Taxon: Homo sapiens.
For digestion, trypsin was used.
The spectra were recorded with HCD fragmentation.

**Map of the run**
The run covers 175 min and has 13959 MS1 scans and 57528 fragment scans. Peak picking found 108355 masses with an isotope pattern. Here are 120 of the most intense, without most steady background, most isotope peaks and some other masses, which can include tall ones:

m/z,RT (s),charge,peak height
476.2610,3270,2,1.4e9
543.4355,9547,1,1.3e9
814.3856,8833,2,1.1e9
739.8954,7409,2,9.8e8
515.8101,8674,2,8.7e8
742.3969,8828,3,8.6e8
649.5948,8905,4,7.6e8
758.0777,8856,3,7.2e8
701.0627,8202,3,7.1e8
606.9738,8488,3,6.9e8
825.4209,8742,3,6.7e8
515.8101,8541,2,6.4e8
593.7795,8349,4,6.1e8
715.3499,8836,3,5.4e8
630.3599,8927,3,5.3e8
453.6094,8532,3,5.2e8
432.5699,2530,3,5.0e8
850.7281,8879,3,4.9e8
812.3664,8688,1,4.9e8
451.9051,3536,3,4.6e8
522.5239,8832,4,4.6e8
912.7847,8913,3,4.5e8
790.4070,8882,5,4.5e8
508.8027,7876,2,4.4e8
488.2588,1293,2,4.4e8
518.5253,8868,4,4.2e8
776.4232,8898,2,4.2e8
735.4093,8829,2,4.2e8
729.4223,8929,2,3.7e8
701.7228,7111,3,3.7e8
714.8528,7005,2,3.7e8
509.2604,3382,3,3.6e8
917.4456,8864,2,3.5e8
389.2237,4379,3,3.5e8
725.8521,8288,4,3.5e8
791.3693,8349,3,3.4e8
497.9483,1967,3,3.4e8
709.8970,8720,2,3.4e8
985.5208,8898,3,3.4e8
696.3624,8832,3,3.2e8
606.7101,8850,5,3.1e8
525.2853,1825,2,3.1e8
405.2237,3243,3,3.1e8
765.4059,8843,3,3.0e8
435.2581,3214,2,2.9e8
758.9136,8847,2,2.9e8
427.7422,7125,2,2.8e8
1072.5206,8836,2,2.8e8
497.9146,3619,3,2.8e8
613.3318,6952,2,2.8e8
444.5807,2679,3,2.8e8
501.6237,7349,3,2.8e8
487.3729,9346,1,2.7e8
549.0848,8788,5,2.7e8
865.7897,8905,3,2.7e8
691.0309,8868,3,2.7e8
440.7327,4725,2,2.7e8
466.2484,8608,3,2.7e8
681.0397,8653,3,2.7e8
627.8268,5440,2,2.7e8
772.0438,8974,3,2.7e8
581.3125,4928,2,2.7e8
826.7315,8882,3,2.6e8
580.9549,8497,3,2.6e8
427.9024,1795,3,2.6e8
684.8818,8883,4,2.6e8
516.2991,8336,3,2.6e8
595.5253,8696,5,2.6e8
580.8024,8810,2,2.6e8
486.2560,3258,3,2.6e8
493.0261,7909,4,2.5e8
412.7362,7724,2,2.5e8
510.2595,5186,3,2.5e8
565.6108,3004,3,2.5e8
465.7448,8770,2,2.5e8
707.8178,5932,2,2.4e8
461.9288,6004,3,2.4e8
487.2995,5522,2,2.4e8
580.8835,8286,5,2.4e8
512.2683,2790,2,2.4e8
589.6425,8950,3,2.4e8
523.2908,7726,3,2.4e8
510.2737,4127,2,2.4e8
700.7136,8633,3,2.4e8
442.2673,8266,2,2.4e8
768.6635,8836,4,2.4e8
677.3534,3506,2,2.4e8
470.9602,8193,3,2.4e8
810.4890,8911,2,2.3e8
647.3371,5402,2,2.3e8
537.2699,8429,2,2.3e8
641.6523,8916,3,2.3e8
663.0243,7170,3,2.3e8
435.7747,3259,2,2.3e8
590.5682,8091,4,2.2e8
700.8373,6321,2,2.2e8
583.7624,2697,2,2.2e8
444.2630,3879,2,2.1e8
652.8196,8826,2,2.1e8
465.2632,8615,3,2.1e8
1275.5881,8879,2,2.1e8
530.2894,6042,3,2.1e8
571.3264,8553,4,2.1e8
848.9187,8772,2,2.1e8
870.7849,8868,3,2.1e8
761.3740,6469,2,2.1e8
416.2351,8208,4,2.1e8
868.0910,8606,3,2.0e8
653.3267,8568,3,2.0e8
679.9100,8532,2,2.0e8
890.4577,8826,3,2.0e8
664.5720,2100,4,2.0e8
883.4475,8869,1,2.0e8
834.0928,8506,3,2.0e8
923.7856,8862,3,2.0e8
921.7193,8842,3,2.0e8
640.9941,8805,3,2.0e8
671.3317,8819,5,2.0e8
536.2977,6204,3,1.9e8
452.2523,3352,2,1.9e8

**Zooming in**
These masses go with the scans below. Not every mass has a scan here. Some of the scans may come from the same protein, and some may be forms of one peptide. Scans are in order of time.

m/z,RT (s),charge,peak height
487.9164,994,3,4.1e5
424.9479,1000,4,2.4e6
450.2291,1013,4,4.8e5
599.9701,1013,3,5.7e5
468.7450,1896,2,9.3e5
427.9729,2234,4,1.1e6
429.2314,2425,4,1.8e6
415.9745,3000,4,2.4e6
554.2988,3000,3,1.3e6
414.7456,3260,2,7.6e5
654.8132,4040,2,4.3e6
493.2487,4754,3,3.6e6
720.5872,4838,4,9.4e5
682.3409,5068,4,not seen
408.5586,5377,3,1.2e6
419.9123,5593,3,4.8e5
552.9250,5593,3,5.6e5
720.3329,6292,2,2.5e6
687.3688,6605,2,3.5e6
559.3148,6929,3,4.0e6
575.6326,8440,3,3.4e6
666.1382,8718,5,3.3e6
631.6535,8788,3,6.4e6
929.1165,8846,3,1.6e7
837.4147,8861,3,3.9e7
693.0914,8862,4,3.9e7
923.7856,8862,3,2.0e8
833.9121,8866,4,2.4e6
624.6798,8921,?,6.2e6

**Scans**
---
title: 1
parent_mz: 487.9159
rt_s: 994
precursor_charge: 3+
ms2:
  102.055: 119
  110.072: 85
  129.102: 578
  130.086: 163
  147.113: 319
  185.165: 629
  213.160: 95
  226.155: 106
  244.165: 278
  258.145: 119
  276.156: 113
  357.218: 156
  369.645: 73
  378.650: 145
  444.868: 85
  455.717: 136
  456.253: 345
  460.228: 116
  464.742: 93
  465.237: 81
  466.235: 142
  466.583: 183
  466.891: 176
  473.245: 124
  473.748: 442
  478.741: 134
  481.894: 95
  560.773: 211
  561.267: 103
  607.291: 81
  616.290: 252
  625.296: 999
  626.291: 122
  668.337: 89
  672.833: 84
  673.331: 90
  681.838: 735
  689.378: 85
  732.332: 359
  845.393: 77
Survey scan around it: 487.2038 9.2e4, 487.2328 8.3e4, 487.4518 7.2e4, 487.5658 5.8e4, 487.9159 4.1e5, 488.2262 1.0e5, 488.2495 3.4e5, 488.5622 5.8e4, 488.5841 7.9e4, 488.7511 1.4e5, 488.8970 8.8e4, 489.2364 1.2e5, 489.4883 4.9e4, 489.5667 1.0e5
Shortlist:
1. VIENRAMKDEEK, 0.99
Fragment assignments: 625.296 -> y10^2+; 681.838 -> y11^2+; 185.165 -> a2; 129.102 -> y1-H2O; 456.253 -> b4; 147.113 -> y1; 616.290 -> y10-H2O^2+; 560.773 -> y9^2+; 130.086 -> y1-NH3; 258.145 -> y2-H2O; 102.055 -> immonium E; 276.156 -> y2; 213.160 -> b2; 673.331 -> y11-NH3^2+; 672.833 -> y11-H2O^2+

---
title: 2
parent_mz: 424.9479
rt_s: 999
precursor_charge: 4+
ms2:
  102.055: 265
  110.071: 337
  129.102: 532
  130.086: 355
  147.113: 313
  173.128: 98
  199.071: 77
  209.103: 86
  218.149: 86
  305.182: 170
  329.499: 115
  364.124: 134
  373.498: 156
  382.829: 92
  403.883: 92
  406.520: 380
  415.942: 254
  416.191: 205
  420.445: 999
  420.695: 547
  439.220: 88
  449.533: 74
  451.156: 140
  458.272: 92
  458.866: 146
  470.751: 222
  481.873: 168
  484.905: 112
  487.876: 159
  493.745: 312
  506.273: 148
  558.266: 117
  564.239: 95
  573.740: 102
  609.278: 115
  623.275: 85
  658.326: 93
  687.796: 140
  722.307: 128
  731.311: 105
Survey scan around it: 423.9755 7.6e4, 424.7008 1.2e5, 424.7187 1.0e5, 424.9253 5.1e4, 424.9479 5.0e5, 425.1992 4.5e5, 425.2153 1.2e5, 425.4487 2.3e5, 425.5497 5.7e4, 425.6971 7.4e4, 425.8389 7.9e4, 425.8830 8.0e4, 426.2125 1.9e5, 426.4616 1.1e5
Shortlist:
1. EDHSLEHRC[+57.0215]VESAK, 0.99
Fragment assignments: 420.445 -> precursor-H2O^4+; 420.695 -> precursor-NH3^4+; 129.102 -> y1-H2O; 130.086 -> y1-NH3; 110.071 -> immonium H; 147.113 -> y1; 493.745 -> y8^2+; 102.055 -> a1; 305.182 -> y3; 451.156 -> b4-H2O; 687.796 -> b11-H2O^2+; 364.124 -> b3-H2O; 558.266 -> y9^2+; 329.499 -> y8^3+; 484.905 -> y12^3+; 731.311 -> b12-H2O^2+; 573.740 -> b9-H2O^2+; 564.239 -> b5-H2O; 658.326 -> y11^2+; 439.220 -> y11^3+; 209.103 -> y4-NH3^2+; 218.149 -> y2; 623.275 -> b10-H2O^2+

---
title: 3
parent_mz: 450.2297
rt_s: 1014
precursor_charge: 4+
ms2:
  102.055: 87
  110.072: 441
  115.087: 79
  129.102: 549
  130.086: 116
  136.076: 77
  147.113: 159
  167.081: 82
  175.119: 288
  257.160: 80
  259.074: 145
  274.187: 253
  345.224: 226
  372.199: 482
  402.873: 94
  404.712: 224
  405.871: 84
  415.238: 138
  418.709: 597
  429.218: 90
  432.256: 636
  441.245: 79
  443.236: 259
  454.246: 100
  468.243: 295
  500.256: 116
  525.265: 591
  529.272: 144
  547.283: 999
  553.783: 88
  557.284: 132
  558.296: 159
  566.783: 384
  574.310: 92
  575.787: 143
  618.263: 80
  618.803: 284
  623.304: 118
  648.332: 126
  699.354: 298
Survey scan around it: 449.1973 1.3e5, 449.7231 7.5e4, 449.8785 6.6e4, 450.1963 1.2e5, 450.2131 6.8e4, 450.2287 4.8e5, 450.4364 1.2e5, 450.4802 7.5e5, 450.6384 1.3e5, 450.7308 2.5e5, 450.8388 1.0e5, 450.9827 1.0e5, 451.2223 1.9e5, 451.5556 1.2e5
Shortlist:
1. KAWGNNQDGVVASQPAR, 0.90
Fragment assignments: 175.119 -> y1; 443.236 -> b4; 558.296 -> y5; 557.284 -> b5; 500.256 -> y10^2+; 454.246 -> y4-NH3

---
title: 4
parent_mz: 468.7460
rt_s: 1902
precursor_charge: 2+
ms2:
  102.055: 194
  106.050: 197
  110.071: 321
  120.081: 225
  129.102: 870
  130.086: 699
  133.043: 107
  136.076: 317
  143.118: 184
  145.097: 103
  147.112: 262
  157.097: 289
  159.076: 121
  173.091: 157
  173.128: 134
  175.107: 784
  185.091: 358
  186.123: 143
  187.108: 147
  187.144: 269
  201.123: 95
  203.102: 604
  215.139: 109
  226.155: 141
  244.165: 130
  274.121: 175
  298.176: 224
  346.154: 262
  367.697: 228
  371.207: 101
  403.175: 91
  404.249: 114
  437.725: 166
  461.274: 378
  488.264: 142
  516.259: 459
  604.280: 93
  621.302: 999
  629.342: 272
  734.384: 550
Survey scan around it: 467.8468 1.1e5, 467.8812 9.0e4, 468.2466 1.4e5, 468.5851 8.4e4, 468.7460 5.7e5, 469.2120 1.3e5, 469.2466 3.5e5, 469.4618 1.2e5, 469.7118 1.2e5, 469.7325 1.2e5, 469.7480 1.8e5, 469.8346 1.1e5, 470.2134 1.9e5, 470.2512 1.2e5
Shortlist:
1. TTIC[+57.0215]GKGLS, 0.99
Fragment assignments: 621.302 -> y6; 175.107 -> a2; 203.102 -> b2; 734.384 -> y7; 461.274 -> y5; 185.091 -> b2-H2O; 187.144 -> internal TI-CO; 346.154 -> internal C[+57.0215]GK; 367.697 -> y7^2+; 298.176 -> b3-H2O; 106.050 -> y1; 274.121 -> internal IC[+57.0215]; 186.123 -> internal GK; 404.249 -> y4; 215.139 -> internal TI; 133.043 -> immonium C(cam); 201.123 -> y2-H2O; 604.280 -> y6-NH3; 403.175 -> internal C[+57.0215]GKG

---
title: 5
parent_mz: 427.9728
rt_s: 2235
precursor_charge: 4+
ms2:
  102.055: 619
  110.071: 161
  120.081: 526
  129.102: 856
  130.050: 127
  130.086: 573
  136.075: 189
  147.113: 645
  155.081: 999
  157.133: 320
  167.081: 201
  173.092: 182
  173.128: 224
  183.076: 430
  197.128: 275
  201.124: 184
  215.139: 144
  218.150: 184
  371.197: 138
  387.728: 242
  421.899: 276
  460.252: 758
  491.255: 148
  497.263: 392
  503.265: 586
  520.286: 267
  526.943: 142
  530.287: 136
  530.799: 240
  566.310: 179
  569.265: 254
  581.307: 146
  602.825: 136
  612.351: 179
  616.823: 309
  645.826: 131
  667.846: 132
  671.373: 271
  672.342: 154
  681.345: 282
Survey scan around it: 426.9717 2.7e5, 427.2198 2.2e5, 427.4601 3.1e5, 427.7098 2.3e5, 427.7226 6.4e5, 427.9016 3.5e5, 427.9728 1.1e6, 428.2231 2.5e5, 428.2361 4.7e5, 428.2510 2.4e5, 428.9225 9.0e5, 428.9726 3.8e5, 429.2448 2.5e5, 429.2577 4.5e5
Shortlist:
1. EAETRAEFAERTVAK at M+1, 0.90
Fragment assignments: 129.102 -> y1-H2O; 460.252 -> y12^3+; 147.113 -> y1; 102.055 -> a1; 503.265 -> y13^3+; 130.086 -> y1-NH3; 120.081 -> immonium F; 183.076 -> b2-H2O; 569.265 -> b5-H2O; 387.728 -> y7^2+; 201.124 -> y2-NH3; 218.150 -> y2; 173.092 -> a2; 526.943 -> y14^3+

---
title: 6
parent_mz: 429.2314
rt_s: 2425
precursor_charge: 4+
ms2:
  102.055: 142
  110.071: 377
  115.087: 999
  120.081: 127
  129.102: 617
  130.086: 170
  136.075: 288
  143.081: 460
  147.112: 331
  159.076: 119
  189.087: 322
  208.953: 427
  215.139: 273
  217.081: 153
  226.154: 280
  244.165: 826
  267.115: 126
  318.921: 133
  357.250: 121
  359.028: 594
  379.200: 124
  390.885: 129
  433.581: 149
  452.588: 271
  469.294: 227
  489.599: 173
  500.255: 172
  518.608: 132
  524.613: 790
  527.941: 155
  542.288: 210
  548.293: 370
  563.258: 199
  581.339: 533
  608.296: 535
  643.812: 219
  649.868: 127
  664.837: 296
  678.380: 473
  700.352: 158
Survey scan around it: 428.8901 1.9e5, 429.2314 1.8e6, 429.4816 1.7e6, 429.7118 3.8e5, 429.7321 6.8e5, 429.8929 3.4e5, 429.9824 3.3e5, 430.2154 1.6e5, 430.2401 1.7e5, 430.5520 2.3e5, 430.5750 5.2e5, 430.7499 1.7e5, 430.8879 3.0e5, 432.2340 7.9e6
Shortlist:
1. AASEGHSHPRVVELPK, 0.99
Fragment assignments: 115.087 -> a2; 244.165 -> y2; 524.613 -> y14^3+; 129.102 -> y1-H2O; 581.339 -> y10^2+; 678.380 -> y12^2+; 143.081 -> b2; 110.071 -> immonium H; 548.293 -> y15^3+; 147.112 -> y1; 189.087 -> internal SE-CO; 226.154 -> y2-H2O; 452.588 -> y12^3+; 469.294 -> y8^2+; 130.086 -> y1-NH3; 217.081 -> internal SE; 433.581 -> y11^3+; 102.055 -> immonium E; 649.868 -> y11^2+; 357.250 -> y3; 159.076 -> internal AS

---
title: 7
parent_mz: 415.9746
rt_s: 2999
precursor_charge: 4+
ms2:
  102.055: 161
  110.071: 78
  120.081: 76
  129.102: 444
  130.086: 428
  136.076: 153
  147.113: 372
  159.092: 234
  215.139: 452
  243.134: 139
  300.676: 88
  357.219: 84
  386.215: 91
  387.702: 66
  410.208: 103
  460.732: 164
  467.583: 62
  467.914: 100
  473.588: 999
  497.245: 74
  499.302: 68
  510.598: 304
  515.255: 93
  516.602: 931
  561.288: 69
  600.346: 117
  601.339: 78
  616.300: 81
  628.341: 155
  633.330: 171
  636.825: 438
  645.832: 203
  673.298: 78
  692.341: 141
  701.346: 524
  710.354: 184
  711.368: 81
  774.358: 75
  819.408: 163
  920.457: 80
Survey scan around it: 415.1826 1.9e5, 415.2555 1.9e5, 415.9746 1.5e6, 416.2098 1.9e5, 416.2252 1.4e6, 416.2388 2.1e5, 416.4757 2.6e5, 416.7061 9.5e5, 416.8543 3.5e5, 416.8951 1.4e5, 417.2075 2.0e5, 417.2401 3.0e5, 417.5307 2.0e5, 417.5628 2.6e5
Shortlist:
1. LETRQITWSRGADK, 0.99
Fragment assignments: 473.588 -> y12^3+; 516.602 -> y13^3+; 215.139 -> a2; 129.102 -> y1-H2O; 130.086 -> y1-NH3; 147.113 -> y1; 159.092 -> immonium W; 633.330 -> y6; 460.732 -> y8^2+; 819.408 -> y7; 102.055 -> immonium E; 628.341 -> b5; 243.134 -> b2; 600.346 -> a5; 410.208 -> y7^2+; 515.255 -> internal ETRQ; 386.215 -> internal TRQ; 616.300 -> y6-NH3; 920.457 -> y8; 387.702 -> y13^4+

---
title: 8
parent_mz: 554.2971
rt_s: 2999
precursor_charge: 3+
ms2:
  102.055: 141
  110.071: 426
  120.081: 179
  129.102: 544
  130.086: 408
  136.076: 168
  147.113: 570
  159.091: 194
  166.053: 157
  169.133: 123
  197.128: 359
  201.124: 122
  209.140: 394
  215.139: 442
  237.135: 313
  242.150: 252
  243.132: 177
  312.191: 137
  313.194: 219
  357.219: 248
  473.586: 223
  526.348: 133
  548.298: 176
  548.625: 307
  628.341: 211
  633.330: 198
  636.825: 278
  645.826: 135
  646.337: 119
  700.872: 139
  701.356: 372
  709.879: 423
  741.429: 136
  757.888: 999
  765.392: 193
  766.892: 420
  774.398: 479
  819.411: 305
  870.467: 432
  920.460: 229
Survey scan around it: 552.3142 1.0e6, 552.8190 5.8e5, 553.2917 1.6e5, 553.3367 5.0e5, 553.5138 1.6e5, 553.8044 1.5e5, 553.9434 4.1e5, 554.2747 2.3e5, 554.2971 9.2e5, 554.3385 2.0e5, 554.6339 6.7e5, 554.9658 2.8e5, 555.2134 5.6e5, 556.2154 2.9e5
Same neutral mass as scan 7, at another charge and at about the same time. Shared peaks include scan 7's b2, b5, y1, y6, y7, y8 and y12^3+.
Shortlist:
1. LETRQITWSRGADK, 0.99
Fragment assignments: 757.888 -> b13^2+; 147.113 -> y1; 129.102 -> y1-H2O; 774.398 -> y13^2+; 215.139 -> a2; 709.879 -> y12^2+; 130.086 -> y1-NH3; 548.625 -> precursor-NH3^3+; 819.411 -> y7; 242.150 -> internal QI; 920.460 -> y8; 473.586 -> y12^3+; 628.341 -> b5; 633.330 -> y6; 159.091 -> immonium W; 765.392 -> y13-H2O^2+; 243.132 -> b2; 548.298 -> precursor-H2O^3+; 102.055 -> immonium E; 700.872 -> y12-H2O^2+; 741.429 -> b6

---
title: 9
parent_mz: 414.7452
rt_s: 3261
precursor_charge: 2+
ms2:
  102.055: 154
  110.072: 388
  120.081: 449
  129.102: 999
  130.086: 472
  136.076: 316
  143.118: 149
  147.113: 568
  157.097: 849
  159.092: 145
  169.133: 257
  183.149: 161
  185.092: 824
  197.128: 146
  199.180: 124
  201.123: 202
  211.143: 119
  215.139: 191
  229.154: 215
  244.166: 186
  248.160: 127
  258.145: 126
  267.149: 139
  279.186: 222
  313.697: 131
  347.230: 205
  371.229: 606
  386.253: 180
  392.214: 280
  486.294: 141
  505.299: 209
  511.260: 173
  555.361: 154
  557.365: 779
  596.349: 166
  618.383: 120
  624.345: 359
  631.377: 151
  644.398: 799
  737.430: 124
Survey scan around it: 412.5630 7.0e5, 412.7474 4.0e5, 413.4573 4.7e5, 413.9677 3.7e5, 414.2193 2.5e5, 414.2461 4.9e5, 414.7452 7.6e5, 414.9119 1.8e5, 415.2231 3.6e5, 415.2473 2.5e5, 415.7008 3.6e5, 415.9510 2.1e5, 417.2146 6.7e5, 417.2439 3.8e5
Shortlist:
1. SPSPLSIK, 0.99
Fragment assignments: 129.102 -> y1-H2O; 157.097 -> a2; 185.092 -> b2; 644.398 -> y6; 557.365 -> y5; 371.229 -> y7^2+; 147.113 -> y1; 130.086 -> y1-NH3; 279.186 -> y5^2+; 347.230 -> y3; 201.123 -> internal LS; 183.149 -> internal PL-CO; 313.697 -> y6-H2O^2+; 211.143 -> internal PL

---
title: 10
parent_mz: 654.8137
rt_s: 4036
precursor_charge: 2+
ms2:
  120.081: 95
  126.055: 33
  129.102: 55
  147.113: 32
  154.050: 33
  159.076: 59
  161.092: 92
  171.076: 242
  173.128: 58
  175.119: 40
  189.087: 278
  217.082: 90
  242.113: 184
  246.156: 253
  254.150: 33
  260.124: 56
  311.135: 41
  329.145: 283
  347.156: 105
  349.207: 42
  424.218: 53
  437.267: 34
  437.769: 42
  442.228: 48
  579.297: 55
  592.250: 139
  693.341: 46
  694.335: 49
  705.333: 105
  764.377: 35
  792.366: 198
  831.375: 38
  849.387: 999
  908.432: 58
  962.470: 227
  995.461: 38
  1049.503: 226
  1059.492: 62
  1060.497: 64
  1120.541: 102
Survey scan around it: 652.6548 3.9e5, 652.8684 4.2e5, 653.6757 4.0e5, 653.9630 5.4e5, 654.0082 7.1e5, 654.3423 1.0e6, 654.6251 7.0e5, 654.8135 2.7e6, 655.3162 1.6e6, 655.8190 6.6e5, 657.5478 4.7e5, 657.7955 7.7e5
Shortlist:
1. TSASIGSLC[+57.0215]ADAR, 0.99
Fragment assignments: 849.387 -> y8; 329.145 -> b4-H2O; 189.087 -> b2; 246.156 -> y2; 171.076 -> b2-H2O; 962.470 -> y9; 1049.503 -> y10; 792.366 -> y7; 242.113 -> b3-H2O; 592.250 -> y5; 705.333 -> y6; 347.156 -> b4; 1120.541 -> y11; 161.092 -> a2; 159.076 -> internal SA; 260.124 -> b3; 442.228 -> b5-H2O; 175.119 -> y1; 831.375 -> y8-H2O

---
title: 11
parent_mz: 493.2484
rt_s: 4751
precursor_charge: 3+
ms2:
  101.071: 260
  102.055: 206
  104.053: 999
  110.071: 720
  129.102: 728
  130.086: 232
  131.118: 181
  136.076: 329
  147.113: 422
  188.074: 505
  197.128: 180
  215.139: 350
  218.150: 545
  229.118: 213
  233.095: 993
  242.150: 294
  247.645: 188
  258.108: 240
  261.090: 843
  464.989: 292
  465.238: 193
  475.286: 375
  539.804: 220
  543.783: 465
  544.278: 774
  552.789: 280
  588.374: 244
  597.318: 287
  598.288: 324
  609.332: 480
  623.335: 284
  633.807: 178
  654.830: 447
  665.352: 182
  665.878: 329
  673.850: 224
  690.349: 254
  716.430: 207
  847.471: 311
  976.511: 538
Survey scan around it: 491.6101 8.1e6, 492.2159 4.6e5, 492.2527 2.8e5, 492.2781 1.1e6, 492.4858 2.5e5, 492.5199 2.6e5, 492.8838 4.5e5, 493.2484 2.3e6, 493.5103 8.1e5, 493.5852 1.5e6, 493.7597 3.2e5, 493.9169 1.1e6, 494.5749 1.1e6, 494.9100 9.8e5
Shortlist:
1. MELQEMQLKEAK, 0.50
2. MEIQEMQLKEAK, 0.50
Fragment assignments (first sequence): 104.053 -> immonium M; 233.095 -> a2; 261.090 -> b2; 544.278 -> y9-NH3^2+; 129.102 -> y1-H2O; 218.150 -> y2; 976.511 -> y8; 609.332 -> y10^2+; 543.783 -> y9-H2O^2+; 147.113 -> y1; 475.286 -> y4; 847.471 -> y7; 242.150 -> internal LQ; 552.789 -> y9^2+; 101.071 -> immonium Q; 588.374 -> y5; 258.108 -> internal QE; 130.086 -> y1-NH3; 673.850 -> y11^2+; 716.430 -> y6; 102.055 -> immonium E

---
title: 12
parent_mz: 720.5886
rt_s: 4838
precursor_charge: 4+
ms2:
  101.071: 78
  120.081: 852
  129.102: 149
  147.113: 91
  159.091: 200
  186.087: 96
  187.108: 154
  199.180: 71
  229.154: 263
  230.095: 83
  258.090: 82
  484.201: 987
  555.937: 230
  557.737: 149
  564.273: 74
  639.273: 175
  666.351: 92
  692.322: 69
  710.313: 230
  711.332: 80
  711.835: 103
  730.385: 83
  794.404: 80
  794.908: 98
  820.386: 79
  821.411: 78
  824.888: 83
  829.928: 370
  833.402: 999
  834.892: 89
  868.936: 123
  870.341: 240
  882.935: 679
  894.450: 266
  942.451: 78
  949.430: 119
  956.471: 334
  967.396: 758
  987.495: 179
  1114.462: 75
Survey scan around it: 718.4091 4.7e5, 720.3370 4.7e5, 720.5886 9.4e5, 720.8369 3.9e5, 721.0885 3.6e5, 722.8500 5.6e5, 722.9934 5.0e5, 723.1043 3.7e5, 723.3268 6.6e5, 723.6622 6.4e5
Shortlist:
1. LLQKERLHGEGC[+57.0215]EDVFPC[+57.0215]AGSC[+57.0215]TSK at M+1, 0.90
Fragment assignments: 833.402 -> b14^2+; 484.201 -> y9^2+; 120.081 -> immonium F; 967.396 -> y9; 882.935 -> b15^2+; 956.471 -> b16^2+; 870.341 -> y8; 555.937 -> b14^3+; 710.313 -> y7; 639.273 -> y6; 129.102 -> y1-H2O; 557.737 -> y10^2+; 147.113 -> y1; 230.095 -> internal PC[+57.0215]-CO; 824.888 -> b14-NH3^2+; 258.090 -> internal PC[+57.0215]; 101.071 -> immonium Q; 1114.462 -> y10; 199.180 -> a2

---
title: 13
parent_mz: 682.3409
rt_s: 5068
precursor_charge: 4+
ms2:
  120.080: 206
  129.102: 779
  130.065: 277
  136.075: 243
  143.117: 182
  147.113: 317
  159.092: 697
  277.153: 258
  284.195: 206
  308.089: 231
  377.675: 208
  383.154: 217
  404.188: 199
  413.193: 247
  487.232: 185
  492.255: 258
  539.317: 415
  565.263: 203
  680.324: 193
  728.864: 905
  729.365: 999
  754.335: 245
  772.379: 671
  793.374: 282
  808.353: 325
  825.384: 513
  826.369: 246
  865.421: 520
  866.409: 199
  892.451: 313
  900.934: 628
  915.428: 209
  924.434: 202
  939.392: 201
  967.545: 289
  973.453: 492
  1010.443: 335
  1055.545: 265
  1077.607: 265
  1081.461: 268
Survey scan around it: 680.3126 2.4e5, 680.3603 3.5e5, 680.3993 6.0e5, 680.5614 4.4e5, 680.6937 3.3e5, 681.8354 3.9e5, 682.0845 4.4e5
Shortlist:
1. QHSSSINAVAWSPSGSHVVSVDKGC[+57.0215]K at M+2, 0.90
Fragment assignments: 729.365 -> y14^2+ isotope; 728.864 -> y14^2+; 129.102 -> y1-H2O; 159.092 -> immonium W; 772.379 -> y15^2+; 900.934 -> y17^2+; 865.421 -> y16^2+; 825.384 -> b8; 808.353 -> b8-NH3; 147.113 -> y1; 892.451 -> y8; 793.374 -> y7; 492.255 -> y4; 413.193 -> b8^2+; 754.335 -> b7; 377.675 -> b7^2+; 924.434 -> b9; 404.188 -> b8-H2O^2+; 680.324 -> y13^2+

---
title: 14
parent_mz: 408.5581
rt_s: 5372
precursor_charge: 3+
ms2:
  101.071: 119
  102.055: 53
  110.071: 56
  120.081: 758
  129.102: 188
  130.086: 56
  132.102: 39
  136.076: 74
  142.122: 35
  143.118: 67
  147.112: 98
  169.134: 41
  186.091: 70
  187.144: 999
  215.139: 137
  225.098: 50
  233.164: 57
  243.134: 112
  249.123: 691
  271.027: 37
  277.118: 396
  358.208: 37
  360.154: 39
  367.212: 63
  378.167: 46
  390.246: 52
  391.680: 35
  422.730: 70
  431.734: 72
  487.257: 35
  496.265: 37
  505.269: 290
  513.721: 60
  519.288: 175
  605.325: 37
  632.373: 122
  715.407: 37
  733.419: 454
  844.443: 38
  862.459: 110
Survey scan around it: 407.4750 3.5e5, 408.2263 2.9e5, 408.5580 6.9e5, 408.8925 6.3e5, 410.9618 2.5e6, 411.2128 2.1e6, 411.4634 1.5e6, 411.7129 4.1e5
Shortlist:
1. TLFETIERSK, 0.99
Fragment assignments: 187.144 -> a2; 120.081 -> immonium F; 249.123 -> internal FE-CO; 733.419 -> y6; 277.118 -> internal FE; 505.269 -> y8^2+; 129.102 -> y1-H2O; 519.288 -> y4; 215.139 -> b2; 632.373 -> y5; 243.134 -> internal IE; 862.459 -> y7; 147.112 -> y1; 431.734 -> y7^2+; 422.730 -> y7-H2O^2+; 367.212 -> y6^2+; 130.086 -> y1-NH3; 102.055 -> immonium E; 390.246 -> y3; 378.167 -> internal FET; 360.154 -> internal FET-H2O; 844.443 -> y7-H2O; 358.208 -> y6-H2O^2+; 496.265 -> y8-H2O^2+; 715.407 -> y6-H2O; 487.257 -> b8-NH3^2+

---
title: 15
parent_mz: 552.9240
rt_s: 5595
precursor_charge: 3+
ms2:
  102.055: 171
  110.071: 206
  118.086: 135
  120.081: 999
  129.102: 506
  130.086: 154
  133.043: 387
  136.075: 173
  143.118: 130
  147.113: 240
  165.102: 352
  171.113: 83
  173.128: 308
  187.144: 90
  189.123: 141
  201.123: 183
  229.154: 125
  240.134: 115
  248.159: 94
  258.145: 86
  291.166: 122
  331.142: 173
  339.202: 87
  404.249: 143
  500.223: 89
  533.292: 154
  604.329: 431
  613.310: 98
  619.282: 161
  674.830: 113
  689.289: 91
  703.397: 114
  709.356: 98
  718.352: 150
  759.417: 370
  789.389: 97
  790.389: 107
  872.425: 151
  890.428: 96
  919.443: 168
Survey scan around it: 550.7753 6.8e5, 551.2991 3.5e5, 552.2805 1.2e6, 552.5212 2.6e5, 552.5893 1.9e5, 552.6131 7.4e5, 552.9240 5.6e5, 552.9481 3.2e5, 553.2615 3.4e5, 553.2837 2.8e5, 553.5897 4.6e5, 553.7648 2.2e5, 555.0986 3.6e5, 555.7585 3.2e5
Shortlist:
1. FC[+57.0215]GLC[+57.0215]VC[+57.0215]PC[+57.0215]NKLK at M+1, 0.90
Fragment assignments: 120.081 -> immonium F; 129.102 -> y1-H2O; 133.043 -> immonium C(cam); 759.417 -> y6; 147.113 -> y1; 331.142 -> internal C[+57.0215]GL; 919.443 -> y7; 130.086 -> y1-NH3; 674.830 -> y11^2+; 613.310 -> internal PC[+57.0215]NKL

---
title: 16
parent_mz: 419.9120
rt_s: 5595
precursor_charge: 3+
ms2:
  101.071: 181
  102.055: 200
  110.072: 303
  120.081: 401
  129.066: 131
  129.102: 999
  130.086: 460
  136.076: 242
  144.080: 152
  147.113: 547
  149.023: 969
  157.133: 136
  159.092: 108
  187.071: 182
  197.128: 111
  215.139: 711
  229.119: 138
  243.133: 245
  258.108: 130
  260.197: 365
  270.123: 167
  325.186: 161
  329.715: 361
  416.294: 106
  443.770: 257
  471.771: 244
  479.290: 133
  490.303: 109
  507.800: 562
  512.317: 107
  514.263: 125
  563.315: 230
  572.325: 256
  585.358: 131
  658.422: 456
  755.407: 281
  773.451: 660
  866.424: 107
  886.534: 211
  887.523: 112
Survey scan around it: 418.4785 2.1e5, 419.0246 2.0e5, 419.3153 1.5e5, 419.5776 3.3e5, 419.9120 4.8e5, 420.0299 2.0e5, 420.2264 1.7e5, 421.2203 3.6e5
Shortlist:
1. IEGAIDIREIK at M+1, 0.99
Fragment assignments: 129.102 -> y1-H2O; 215.139 -> a2; 773.451 -> y6; 507.800 -> y9^2+; 147.113 -> y1; 130.086 -> y1-NH3; 658.422 -> y5; 260.197 -> y2; 329.715 -> y5^2+; 443.770 -> y7^2+; 572.325 -> y10^2+; 243.133 -> b2; 563.315 -> y10-H2O^2+; 886.534 -> y7; 102.055 -> immonium E; 187.071 -> internal EG; 101.071 -> internal GA-CO; 229.119 -> internal ID; 479.290 -> y8^2+; 129.066 -> internal GA; 258.108 -> internal EGA; 514.263 -> internal DIRE; 512.317 -> internal IREI

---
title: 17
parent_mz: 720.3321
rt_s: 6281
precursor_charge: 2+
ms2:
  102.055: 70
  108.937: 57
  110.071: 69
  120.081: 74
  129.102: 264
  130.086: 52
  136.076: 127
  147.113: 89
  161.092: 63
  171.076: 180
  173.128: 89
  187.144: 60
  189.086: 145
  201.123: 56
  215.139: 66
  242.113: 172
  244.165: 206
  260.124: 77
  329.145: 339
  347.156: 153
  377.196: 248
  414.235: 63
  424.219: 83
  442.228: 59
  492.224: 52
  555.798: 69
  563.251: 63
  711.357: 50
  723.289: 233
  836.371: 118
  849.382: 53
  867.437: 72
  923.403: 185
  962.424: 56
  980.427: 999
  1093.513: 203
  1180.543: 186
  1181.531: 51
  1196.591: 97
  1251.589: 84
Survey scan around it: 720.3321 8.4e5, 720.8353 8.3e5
Against scan 10, the neutral mass is about 131.04 Da heavier. Shared peaks include scan 10's b2, b3 and b4. Shifted by that mass: that scan's y2 to 377.196 (y3 here), y5 to 723.289 (y6 here), y6 to 836.371 (y7 here), y7 to 923.403 (y8 here), y8 to 980.427 (y9 here).
Shortlist:
1. TSASIGSLC[+57.0215]ADARM, 0.99
Fragment assignments: 980.427 -> y9; 329.145 -> b4-H2O; 377.196 -> y3; 723.289 -> y6; 1093.513 -> y10; 1180.543 -> y11; 923.403 -> y8; 171.076 -> b2-H2O; 242.113 -> b3-H2O; 347.156 -> b4; 189.086 -> b2; 836.371 -> y7; 173.128 -> internal SI-CO; 1251.589 -> y12; 260.124 -> b3; 161.092 -> a2; 442.228 -> b5-H2O; 962.424 -> y9-H2O; 201.123 -> internal SI; 492.224 -> y4

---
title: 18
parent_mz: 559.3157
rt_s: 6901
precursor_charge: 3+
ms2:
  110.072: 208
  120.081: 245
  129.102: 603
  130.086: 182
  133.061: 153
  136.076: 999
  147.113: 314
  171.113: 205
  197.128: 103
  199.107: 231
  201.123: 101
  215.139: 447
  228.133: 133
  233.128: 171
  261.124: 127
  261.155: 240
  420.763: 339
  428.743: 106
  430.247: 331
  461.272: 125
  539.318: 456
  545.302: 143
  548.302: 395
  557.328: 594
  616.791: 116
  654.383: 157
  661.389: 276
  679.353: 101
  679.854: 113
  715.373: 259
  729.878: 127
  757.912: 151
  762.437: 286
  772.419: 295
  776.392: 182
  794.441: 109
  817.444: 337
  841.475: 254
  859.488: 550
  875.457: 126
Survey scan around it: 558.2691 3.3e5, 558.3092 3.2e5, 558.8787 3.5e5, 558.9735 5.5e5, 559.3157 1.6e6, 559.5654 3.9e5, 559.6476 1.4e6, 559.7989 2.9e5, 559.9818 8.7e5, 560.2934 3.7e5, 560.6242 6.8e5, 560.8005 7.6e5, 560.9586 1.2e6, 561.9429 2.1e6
Shortlist:
1. KVDLTPYPTISSINK, 0.99
Fragment assignments: 136.076 -> immonium Y; 129.102 -> y1-H2O; 557.328 -> b5; 859.488 -> y8; 539.318 -> b5-H2O; 215.139 -> internal LT; 548.302 -> y5; 817.444 -> b7; 430.247 -> y8^2+; 147.113 -> y1; 762.437 -> y7; 661.389 -> y6; 841.475 -> y8-H2O; 261.155 -> y2; 199.107 -> internal TP; 171.113 -> internal TP-CO; 130.086 -> y1-NH3; 233.128 -> internal PY-CO; 654.383 -> b6; 228.133 -> internal IN; 261.124 -> internal PY; 461.272 -> y4; 197.128 -> internal LT-H2O; 201.123 -> internal IS

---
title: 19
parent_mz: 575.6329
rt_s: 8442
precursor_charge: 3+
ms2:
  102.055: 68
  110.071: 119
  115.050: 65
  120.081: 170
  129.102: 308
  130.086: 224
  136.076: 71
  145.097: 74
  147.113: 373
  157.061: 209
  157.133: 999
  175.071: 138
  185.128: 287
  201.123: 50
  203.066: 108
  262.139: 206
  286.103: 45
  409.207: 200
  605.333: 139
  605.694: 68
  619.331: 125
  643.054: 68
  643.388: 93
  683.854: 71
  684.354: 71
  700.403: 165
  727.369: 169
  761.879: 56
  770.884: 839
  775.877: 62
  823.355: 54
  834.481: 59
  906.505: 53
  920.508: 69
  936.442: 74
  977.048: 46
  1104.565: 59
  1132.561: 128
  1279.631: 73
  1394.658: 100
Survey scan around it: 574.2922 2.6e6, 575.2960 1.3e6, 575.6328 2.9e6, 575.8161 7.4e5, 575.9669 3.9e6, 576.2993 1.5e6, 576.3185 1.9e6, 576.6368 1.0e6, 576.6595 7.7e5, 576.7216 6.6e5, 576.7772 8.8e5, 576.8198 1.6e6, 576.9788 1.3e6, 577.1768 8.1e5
Shortlist:
1. ALSSESFERLPVFN[+0.9840]K, 0.99
Fragment assignments: 157.133 -> a2; 770.884 -> y13^2+; 147.113 -> y1; 129.102 -> y1-H2O; 185.128 -> b2; 130.086 -> y1-NH3; 157.061 -> internal SS-H2O; 262.139 -> y2; 409.207 -> y3; 120.081 -> immonium F; 727.369 -> y12^2+; 605.333 -> y5; 175.071 -> internal SS; 619.331 -> y10^2+; 684.354 -> y11^2+ isotope; 683.854 -> y11^2+; 102.055 -> immonium E; 761.879 -> y13-H2O^2+; 201.123 -> internal LS

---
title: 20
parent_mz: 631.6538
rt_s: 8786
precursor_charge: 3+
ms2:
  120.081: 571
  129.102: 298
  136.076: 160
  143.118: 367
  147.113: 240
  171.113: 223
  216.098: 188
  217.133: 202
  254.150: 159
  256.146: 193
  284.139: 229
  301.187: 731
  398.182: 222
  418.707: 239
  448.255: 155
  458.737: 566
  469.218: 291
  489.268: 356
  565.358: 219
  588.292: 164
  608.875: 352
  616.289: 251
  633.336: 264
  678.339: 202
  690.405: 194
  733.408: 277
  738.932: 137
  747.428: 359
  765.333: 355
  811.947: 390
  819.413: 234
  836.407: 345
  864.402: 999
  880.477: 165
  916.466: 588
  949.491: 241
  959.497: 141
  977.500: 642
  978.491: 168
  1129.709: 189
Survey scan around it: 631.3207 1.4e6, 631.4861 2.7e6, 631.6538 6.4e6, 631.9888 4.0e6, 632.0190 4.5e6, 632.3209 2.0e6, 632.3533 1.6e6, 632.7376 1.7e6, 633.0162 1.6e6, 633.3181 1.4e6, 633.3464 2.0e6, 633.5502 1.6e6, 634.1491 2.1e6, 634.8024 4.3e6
Shortlist:
1. ADARMYGVLPWNAFPGK, 0.99
Fragment assignments: 864.402 -> b8; 301.187 -> y3; 916.466 -> y8; 120.081 -> immonium F; 458.737 -> y8^2+; 765.333 -> b7; 836.407 -> b15-H2O^2+; 129.102 -> y1-H2O; 469.218 -> internal PWNA; 633.336 -> y6; 616.289 -> internal PWNAF; 147.113 -> y1; 819.413 -> y7; 284.139 -> internal PW; 398.182 -> internal PWN; 256.146 -> internal PW-CO; 136.076 -> immonium Y; 448.255 -> y4

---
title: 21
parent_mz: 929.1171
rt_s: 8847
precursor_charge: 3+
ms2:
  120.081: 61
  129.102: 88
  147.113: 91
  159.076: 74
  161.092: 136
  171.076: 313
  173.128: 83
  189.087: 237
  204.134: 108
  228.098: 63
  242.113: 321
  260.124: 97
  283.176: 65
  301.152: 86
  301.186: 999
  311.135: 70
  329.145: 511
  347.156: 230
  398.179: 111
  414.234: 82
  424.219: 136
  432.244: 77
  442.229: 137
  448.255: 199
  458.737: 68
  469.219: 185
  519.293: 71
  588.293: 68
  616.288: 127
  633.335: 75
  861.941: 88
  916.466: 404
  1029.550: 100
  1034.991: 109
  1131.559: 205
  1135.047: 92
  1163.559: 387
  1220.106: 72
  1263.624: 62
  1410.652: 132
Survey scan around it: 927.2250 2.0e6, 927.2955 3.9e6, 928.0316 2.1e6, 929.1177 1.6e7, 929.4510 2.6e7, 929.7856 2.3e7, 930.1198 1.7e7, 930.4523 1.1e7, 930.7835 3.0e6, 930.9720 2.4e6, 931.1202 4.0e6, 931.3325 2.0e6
Against scan 20, the neutral mass is about 892.39 Da heavier. Recurring here: scan 20's y1, y3, y4, y6, y8 and y8^2+.
Shortlist:
1. TSASIGSLC[+57.0215]ADARM[+15.9949]YGVLPWNAFPGK, 0.99
Fragment assignments: 301.186 -> y3; 329.145 -> b4-H2O; 916.466 -> y8; 1163.559 -> y21^2+; 242.113 -> b3-H2O; 171.076 -> b2-H2O; 189.087 -> b2; 347.156 -> b4; 1131.559 -> y21-CH4SO^2+; 448.255 -> y4; 469.219 -> internal PWNA; 442.229 -> b5-H2O; 161.092 -> a2; 616.288 -> internal PWNAF; 398.179 -> internal PWN; 1034.991 -> y18^2+; 204.134 -> y2; 1029.550 -> y9; 260.124 -> b3; 1135.047 -> y20^2+; 147.113 -> y1; 861.941 -> y15^2+; 129.102 -> y1-H2O; 633.335 -> y6; 159.076 -> internal SA; 1220.106 -> y22^2+; 519.293 -> y5; 458.737 -> y8^2+; 283.176 -> y3-H2O; 1263.624 -> y23^2+; 120.081 -> immonium F

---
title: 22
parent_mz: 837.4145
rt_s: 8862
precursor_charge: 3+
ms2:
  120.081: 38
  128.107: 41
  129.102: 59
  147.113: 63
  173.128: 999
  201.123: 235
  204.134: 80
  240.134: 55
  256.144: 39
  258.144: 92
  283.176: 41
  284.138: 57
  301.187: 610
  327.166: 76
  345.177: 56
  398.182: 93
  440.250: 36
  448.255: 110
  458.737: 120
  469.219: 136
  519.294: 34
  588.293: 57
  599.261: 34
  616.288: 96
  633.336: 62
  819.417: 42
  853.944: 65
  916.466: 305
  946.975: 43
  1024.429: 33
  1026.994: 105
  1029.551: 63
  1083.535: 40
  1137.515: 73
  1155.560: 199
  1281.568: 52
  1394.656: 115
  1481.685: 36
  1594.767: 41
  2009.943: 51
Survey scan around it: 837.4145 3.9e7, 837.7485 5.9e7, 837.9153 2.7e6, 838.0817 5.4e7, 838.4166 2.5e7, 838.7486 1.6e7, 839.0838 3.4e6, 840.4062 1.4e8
Compared with scan 20, this peptide measures about 617.28 Da heavier. The peaks in common include scan 20's y1, y3, y4, y6, y7, y8 and y8^2+. Moved by the same mass: scan 20's b8 to 1481.685 (b14 here).
Shortlist:
1. SIGSLC[+57.0215]ADARMYGVLPWNAFPGK, 0.99
Fragment assignments: 173.128 -> a2; 301.187 -> y3; 916.466 -> y8; 201.123 -> b2; 1155.560 -> y21^2+; 469.219 -> internal PWNA; 458.737 -> y8^2+; 448.255 -> y4; 1026.994 -> y18^2+; 616.288 -> internal PWNAF; 398.182 -> internal PWN; 258.144 -> b3; 204.134 -> y2; 327.166 -> b4-H2O; 853.944 -> y15^2+; 1029.551 -> y9; 147.113 -> y1; 633.336 -> y6; 129.102 -> y1-H2O; 284.138 -> internal PW; 345.177 -> b4; 240.134 -> b3-H2O; 946.975 -> y17^2+; 819.417 -> y7; 1594.767 -> b15; 283.176 -> y3-H2O; 1083.535 -> y19^2+; 256.144 -> internal PW-CO; 120.081 -> immonium F; 1481.685 -> b14; 440.250 -> b5-H2O; 519.294 -> y5

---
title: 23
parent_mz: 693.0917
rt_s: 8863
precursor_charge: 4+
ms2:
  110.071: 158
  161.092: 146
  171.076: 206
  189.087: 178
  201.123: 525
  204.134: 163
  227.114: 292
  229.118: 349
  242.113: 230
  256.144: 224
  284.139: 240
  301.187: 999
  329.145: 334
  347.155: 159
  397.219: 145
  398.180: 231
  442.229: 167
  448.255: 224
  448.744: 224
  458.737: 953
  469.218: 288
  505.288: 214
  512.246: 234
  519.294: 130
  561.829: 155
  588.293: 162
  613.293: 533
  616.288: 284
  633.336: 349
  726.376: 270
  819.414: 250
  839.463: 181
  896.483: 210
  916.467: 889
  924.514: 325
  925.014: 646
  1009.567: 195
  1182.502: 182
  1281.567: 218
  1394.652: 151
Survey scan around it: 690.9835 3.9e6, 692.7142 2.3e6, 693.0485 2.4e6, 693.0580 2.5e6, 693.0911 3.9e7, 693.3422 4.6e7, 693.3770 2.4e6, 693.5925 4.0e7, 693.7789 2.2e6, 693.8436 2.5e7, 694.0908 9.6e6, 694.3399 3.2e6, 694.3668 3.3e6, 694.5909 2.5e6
Relative to scan 21, the neutral mass is about 15.99 Da lighter. Shared peaks include that scan's b4, y2, y3, y4, y5, y6, y8 and y8^2+.
Shortlist:
1. TSASIGSLC[+57.0215]ADARMYGVLPWNAFPGK, 0.90
Fragment assignments: 301.187 -> y3; 458.737 -> y8^2+; 916.467 -> y8; 201.123 -> internal SI; 633.336 -> y6; 329.145 -> b4-H2O; 469.218 -> internal PWNA; 616.288 -> internal PWNAF; 819.414 -> y7; 284.139 -> internal PW; 398.180 -> internal PWN; 242.113 -> b3-H2O; 448.255 -> y4; 256.144 -> internal PW-CO; 171.076 -> b2-H2O; 189.087 -> b2; 442.229 -> b5-H2O; 204.134 -> y2; 347.155 -> b4; 161.092 -> a2; 519.294 -> y5

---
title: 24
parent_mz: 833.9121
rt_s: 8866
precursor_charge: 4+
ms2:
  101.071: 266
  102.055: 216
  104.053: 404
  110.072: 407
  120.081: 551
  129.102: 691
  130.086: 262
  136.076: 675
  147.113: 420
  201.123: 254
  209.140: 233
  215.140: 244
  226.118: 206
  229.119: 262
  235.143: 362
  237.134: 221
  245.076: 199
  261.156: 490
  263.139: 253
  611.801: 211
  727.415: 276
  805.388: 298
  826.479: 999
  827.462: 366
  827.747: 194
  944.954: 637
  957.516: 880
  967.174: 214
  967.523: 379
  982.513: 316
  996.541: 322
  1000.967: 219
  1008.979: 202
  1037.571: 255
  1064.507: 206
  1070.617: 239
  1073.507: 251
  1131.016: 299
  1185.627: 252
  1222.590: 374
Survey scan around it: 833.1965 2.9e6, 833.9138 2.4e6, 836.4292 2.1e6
Shortlist:
1. DAGIRTLVMLDEQGEQLERIEEGMDQINK at M+2, 0.90
Fragment assignments: 826.479 -> b8; 957.516 -> b9; 129.102 -> y1-H2O; 944.954 -> y16^2+; 261.156 -> y2; 147.113 -> y1; 104.053 -> immonium M; 1131.016 -> y19^2+; 805.388 -> y7; 727.415 -> b7; 101.071 -> immonium Q; 229.119 -> internal LD; 130.086 -> y1-NH3; 201.123 -> internal LD-CO; 1185.627 -> b11; 1073.507 -> y18^2+; 215.140 -> internal TL; 1070.617 -> b10; 102.055 -> immonium E; 1064.507 -> y18-H2O^2+; 1008.979 -> y17^2+; 245.076 -> internal DE

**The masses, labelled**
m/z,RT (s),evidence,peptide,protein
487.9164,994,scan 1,VIENRAMKDEEK,TPM4 (or a close relative)
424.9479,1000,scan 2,EDHSLEHRC[+57.0215]VESAK,GABARAPL2
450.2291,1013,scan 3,KAWGNNQDGVVASQPAR,SNAP25
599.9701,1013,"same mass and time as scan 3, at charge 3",KAWGNNQDGVVASQPAR,SNAP25
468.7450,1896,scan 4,TTIC[+57.0215]GKGLS,PLP1
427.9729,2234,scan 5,EAETRAEFAERTVAK at M+1,TPM4
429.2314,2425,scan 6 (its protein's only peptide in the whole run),AASEGHSHPRVVELPK,LIN7A (or a close relative) (rests on one peptide)
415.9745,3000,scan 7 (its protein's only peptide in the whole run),LETRQITWSRGADK,PLCG1 (rests on one peptide)
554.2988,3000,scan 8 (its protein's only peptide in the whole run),LETRQITWSRGADK,PLCG1 (rests on one peptide)
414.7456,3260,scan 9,SPSPLSIK,PDK3 (or a close relative)
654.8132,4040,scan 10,TSASIGSLC[+57.0215]ADAR,PLP1
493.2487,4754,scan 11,MELQEMQLKEAK (I or L uncertain),TPM4 (or a close relative)
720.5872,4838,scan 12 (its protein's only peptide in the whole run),LLQKERLHGEGC[+57.0215]EDVFPC[+57.0215]AGSC[+57.0215]TSK at M+1,INPP4A (rests on one peptide)
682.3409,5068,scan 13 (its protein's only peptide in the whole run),QHSSSINAVAWSPSGSHVVSVDKGC[+57.0215]K at M+2,ATG16L1 (rests on one peptide)
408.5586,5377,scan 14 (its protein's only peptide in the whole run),TLFETIERSK,TFB2M (rests on one peptide)
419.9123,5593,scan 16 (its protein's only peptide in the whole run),IEGAIDIREIK at M+1,PLCG1 (rests on one peptide)
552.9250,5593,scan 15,FC[+57.0215]GLC[+57.0215]VC[+57.0215]PC[+57.0215]NKLK at M+1,SNAP25
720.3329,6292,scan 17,TSASIGSLC[+57.0215]ADARM,PLP1
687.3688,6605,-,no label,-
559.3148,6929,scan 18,KVDLTPYPTISSINK,GSTZ1
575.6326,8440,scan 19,ALSSESFERLPVFN[+0.9840]K,PDK3
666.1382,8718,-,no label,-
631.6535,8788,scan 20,ADARMYGVLPWNAFPGK,PLP1
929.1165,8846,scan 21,TSASIGSLC[+57.0215]ADARM[+15.9949]YGVLPWNAFPGK,PLP1
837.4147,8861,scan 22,SIGSLC[+57.0215]ADARMYGVLPWNAFPGK,PLP1
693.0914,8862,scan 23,TSASIGSLC[+57.0215]ADARMYGVLPWNAFPGK,PLP1
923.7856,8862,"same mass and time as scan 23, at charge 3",TSASIGSLC[+57.0215]ADARMYGVLPWNAFPGK,PLP1
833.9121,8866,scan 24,DAGIRTLVMLDEQGEQLERIEEGMDQINK at M+2,SNAP25
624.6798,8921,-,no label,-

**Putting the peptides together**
- Scans 1, 5 and 11: 3 peptides of Tropomyosin alpha-4 chain (TPM4, P67936). These scans cover residues 93-116 and 198-212 of its 248 residues. 2 of the peptides could also come from a close relative.
- Scans 3, 15 and 24: 3 peptides of Synaptosomal-associated protein 25 (SNAP25, P60880). These scans cover residues 41-69, 84-96 and 103-119 of its 206 residues.
- Scans 4, 10, 17, 20, 21, 22 and 23: 6 peptides of Myelin proteolipid protein (PLP1, P60201). These scans cover residues 106-114 and 193-218 of its 277 residues.
- Scans 7, 8 and 16: 2 peptides of 1-phosphatidylinositol 4,5-bisphosphate phosphodiesterase gamma-1 (PLCG1, P19174). These scans cover residues 55-79 of its 1290 residues.
- Scans 9 and 19: 2 peptides of [Pyruvate dehydrogenase (acetyl-transferring)] kinase isozyme 3, mitochondrial (PDK3, Q15120). These scans cover residues 23-30 and 360-374 of its 406 residues. 1 of the peptides could also come from a close relative.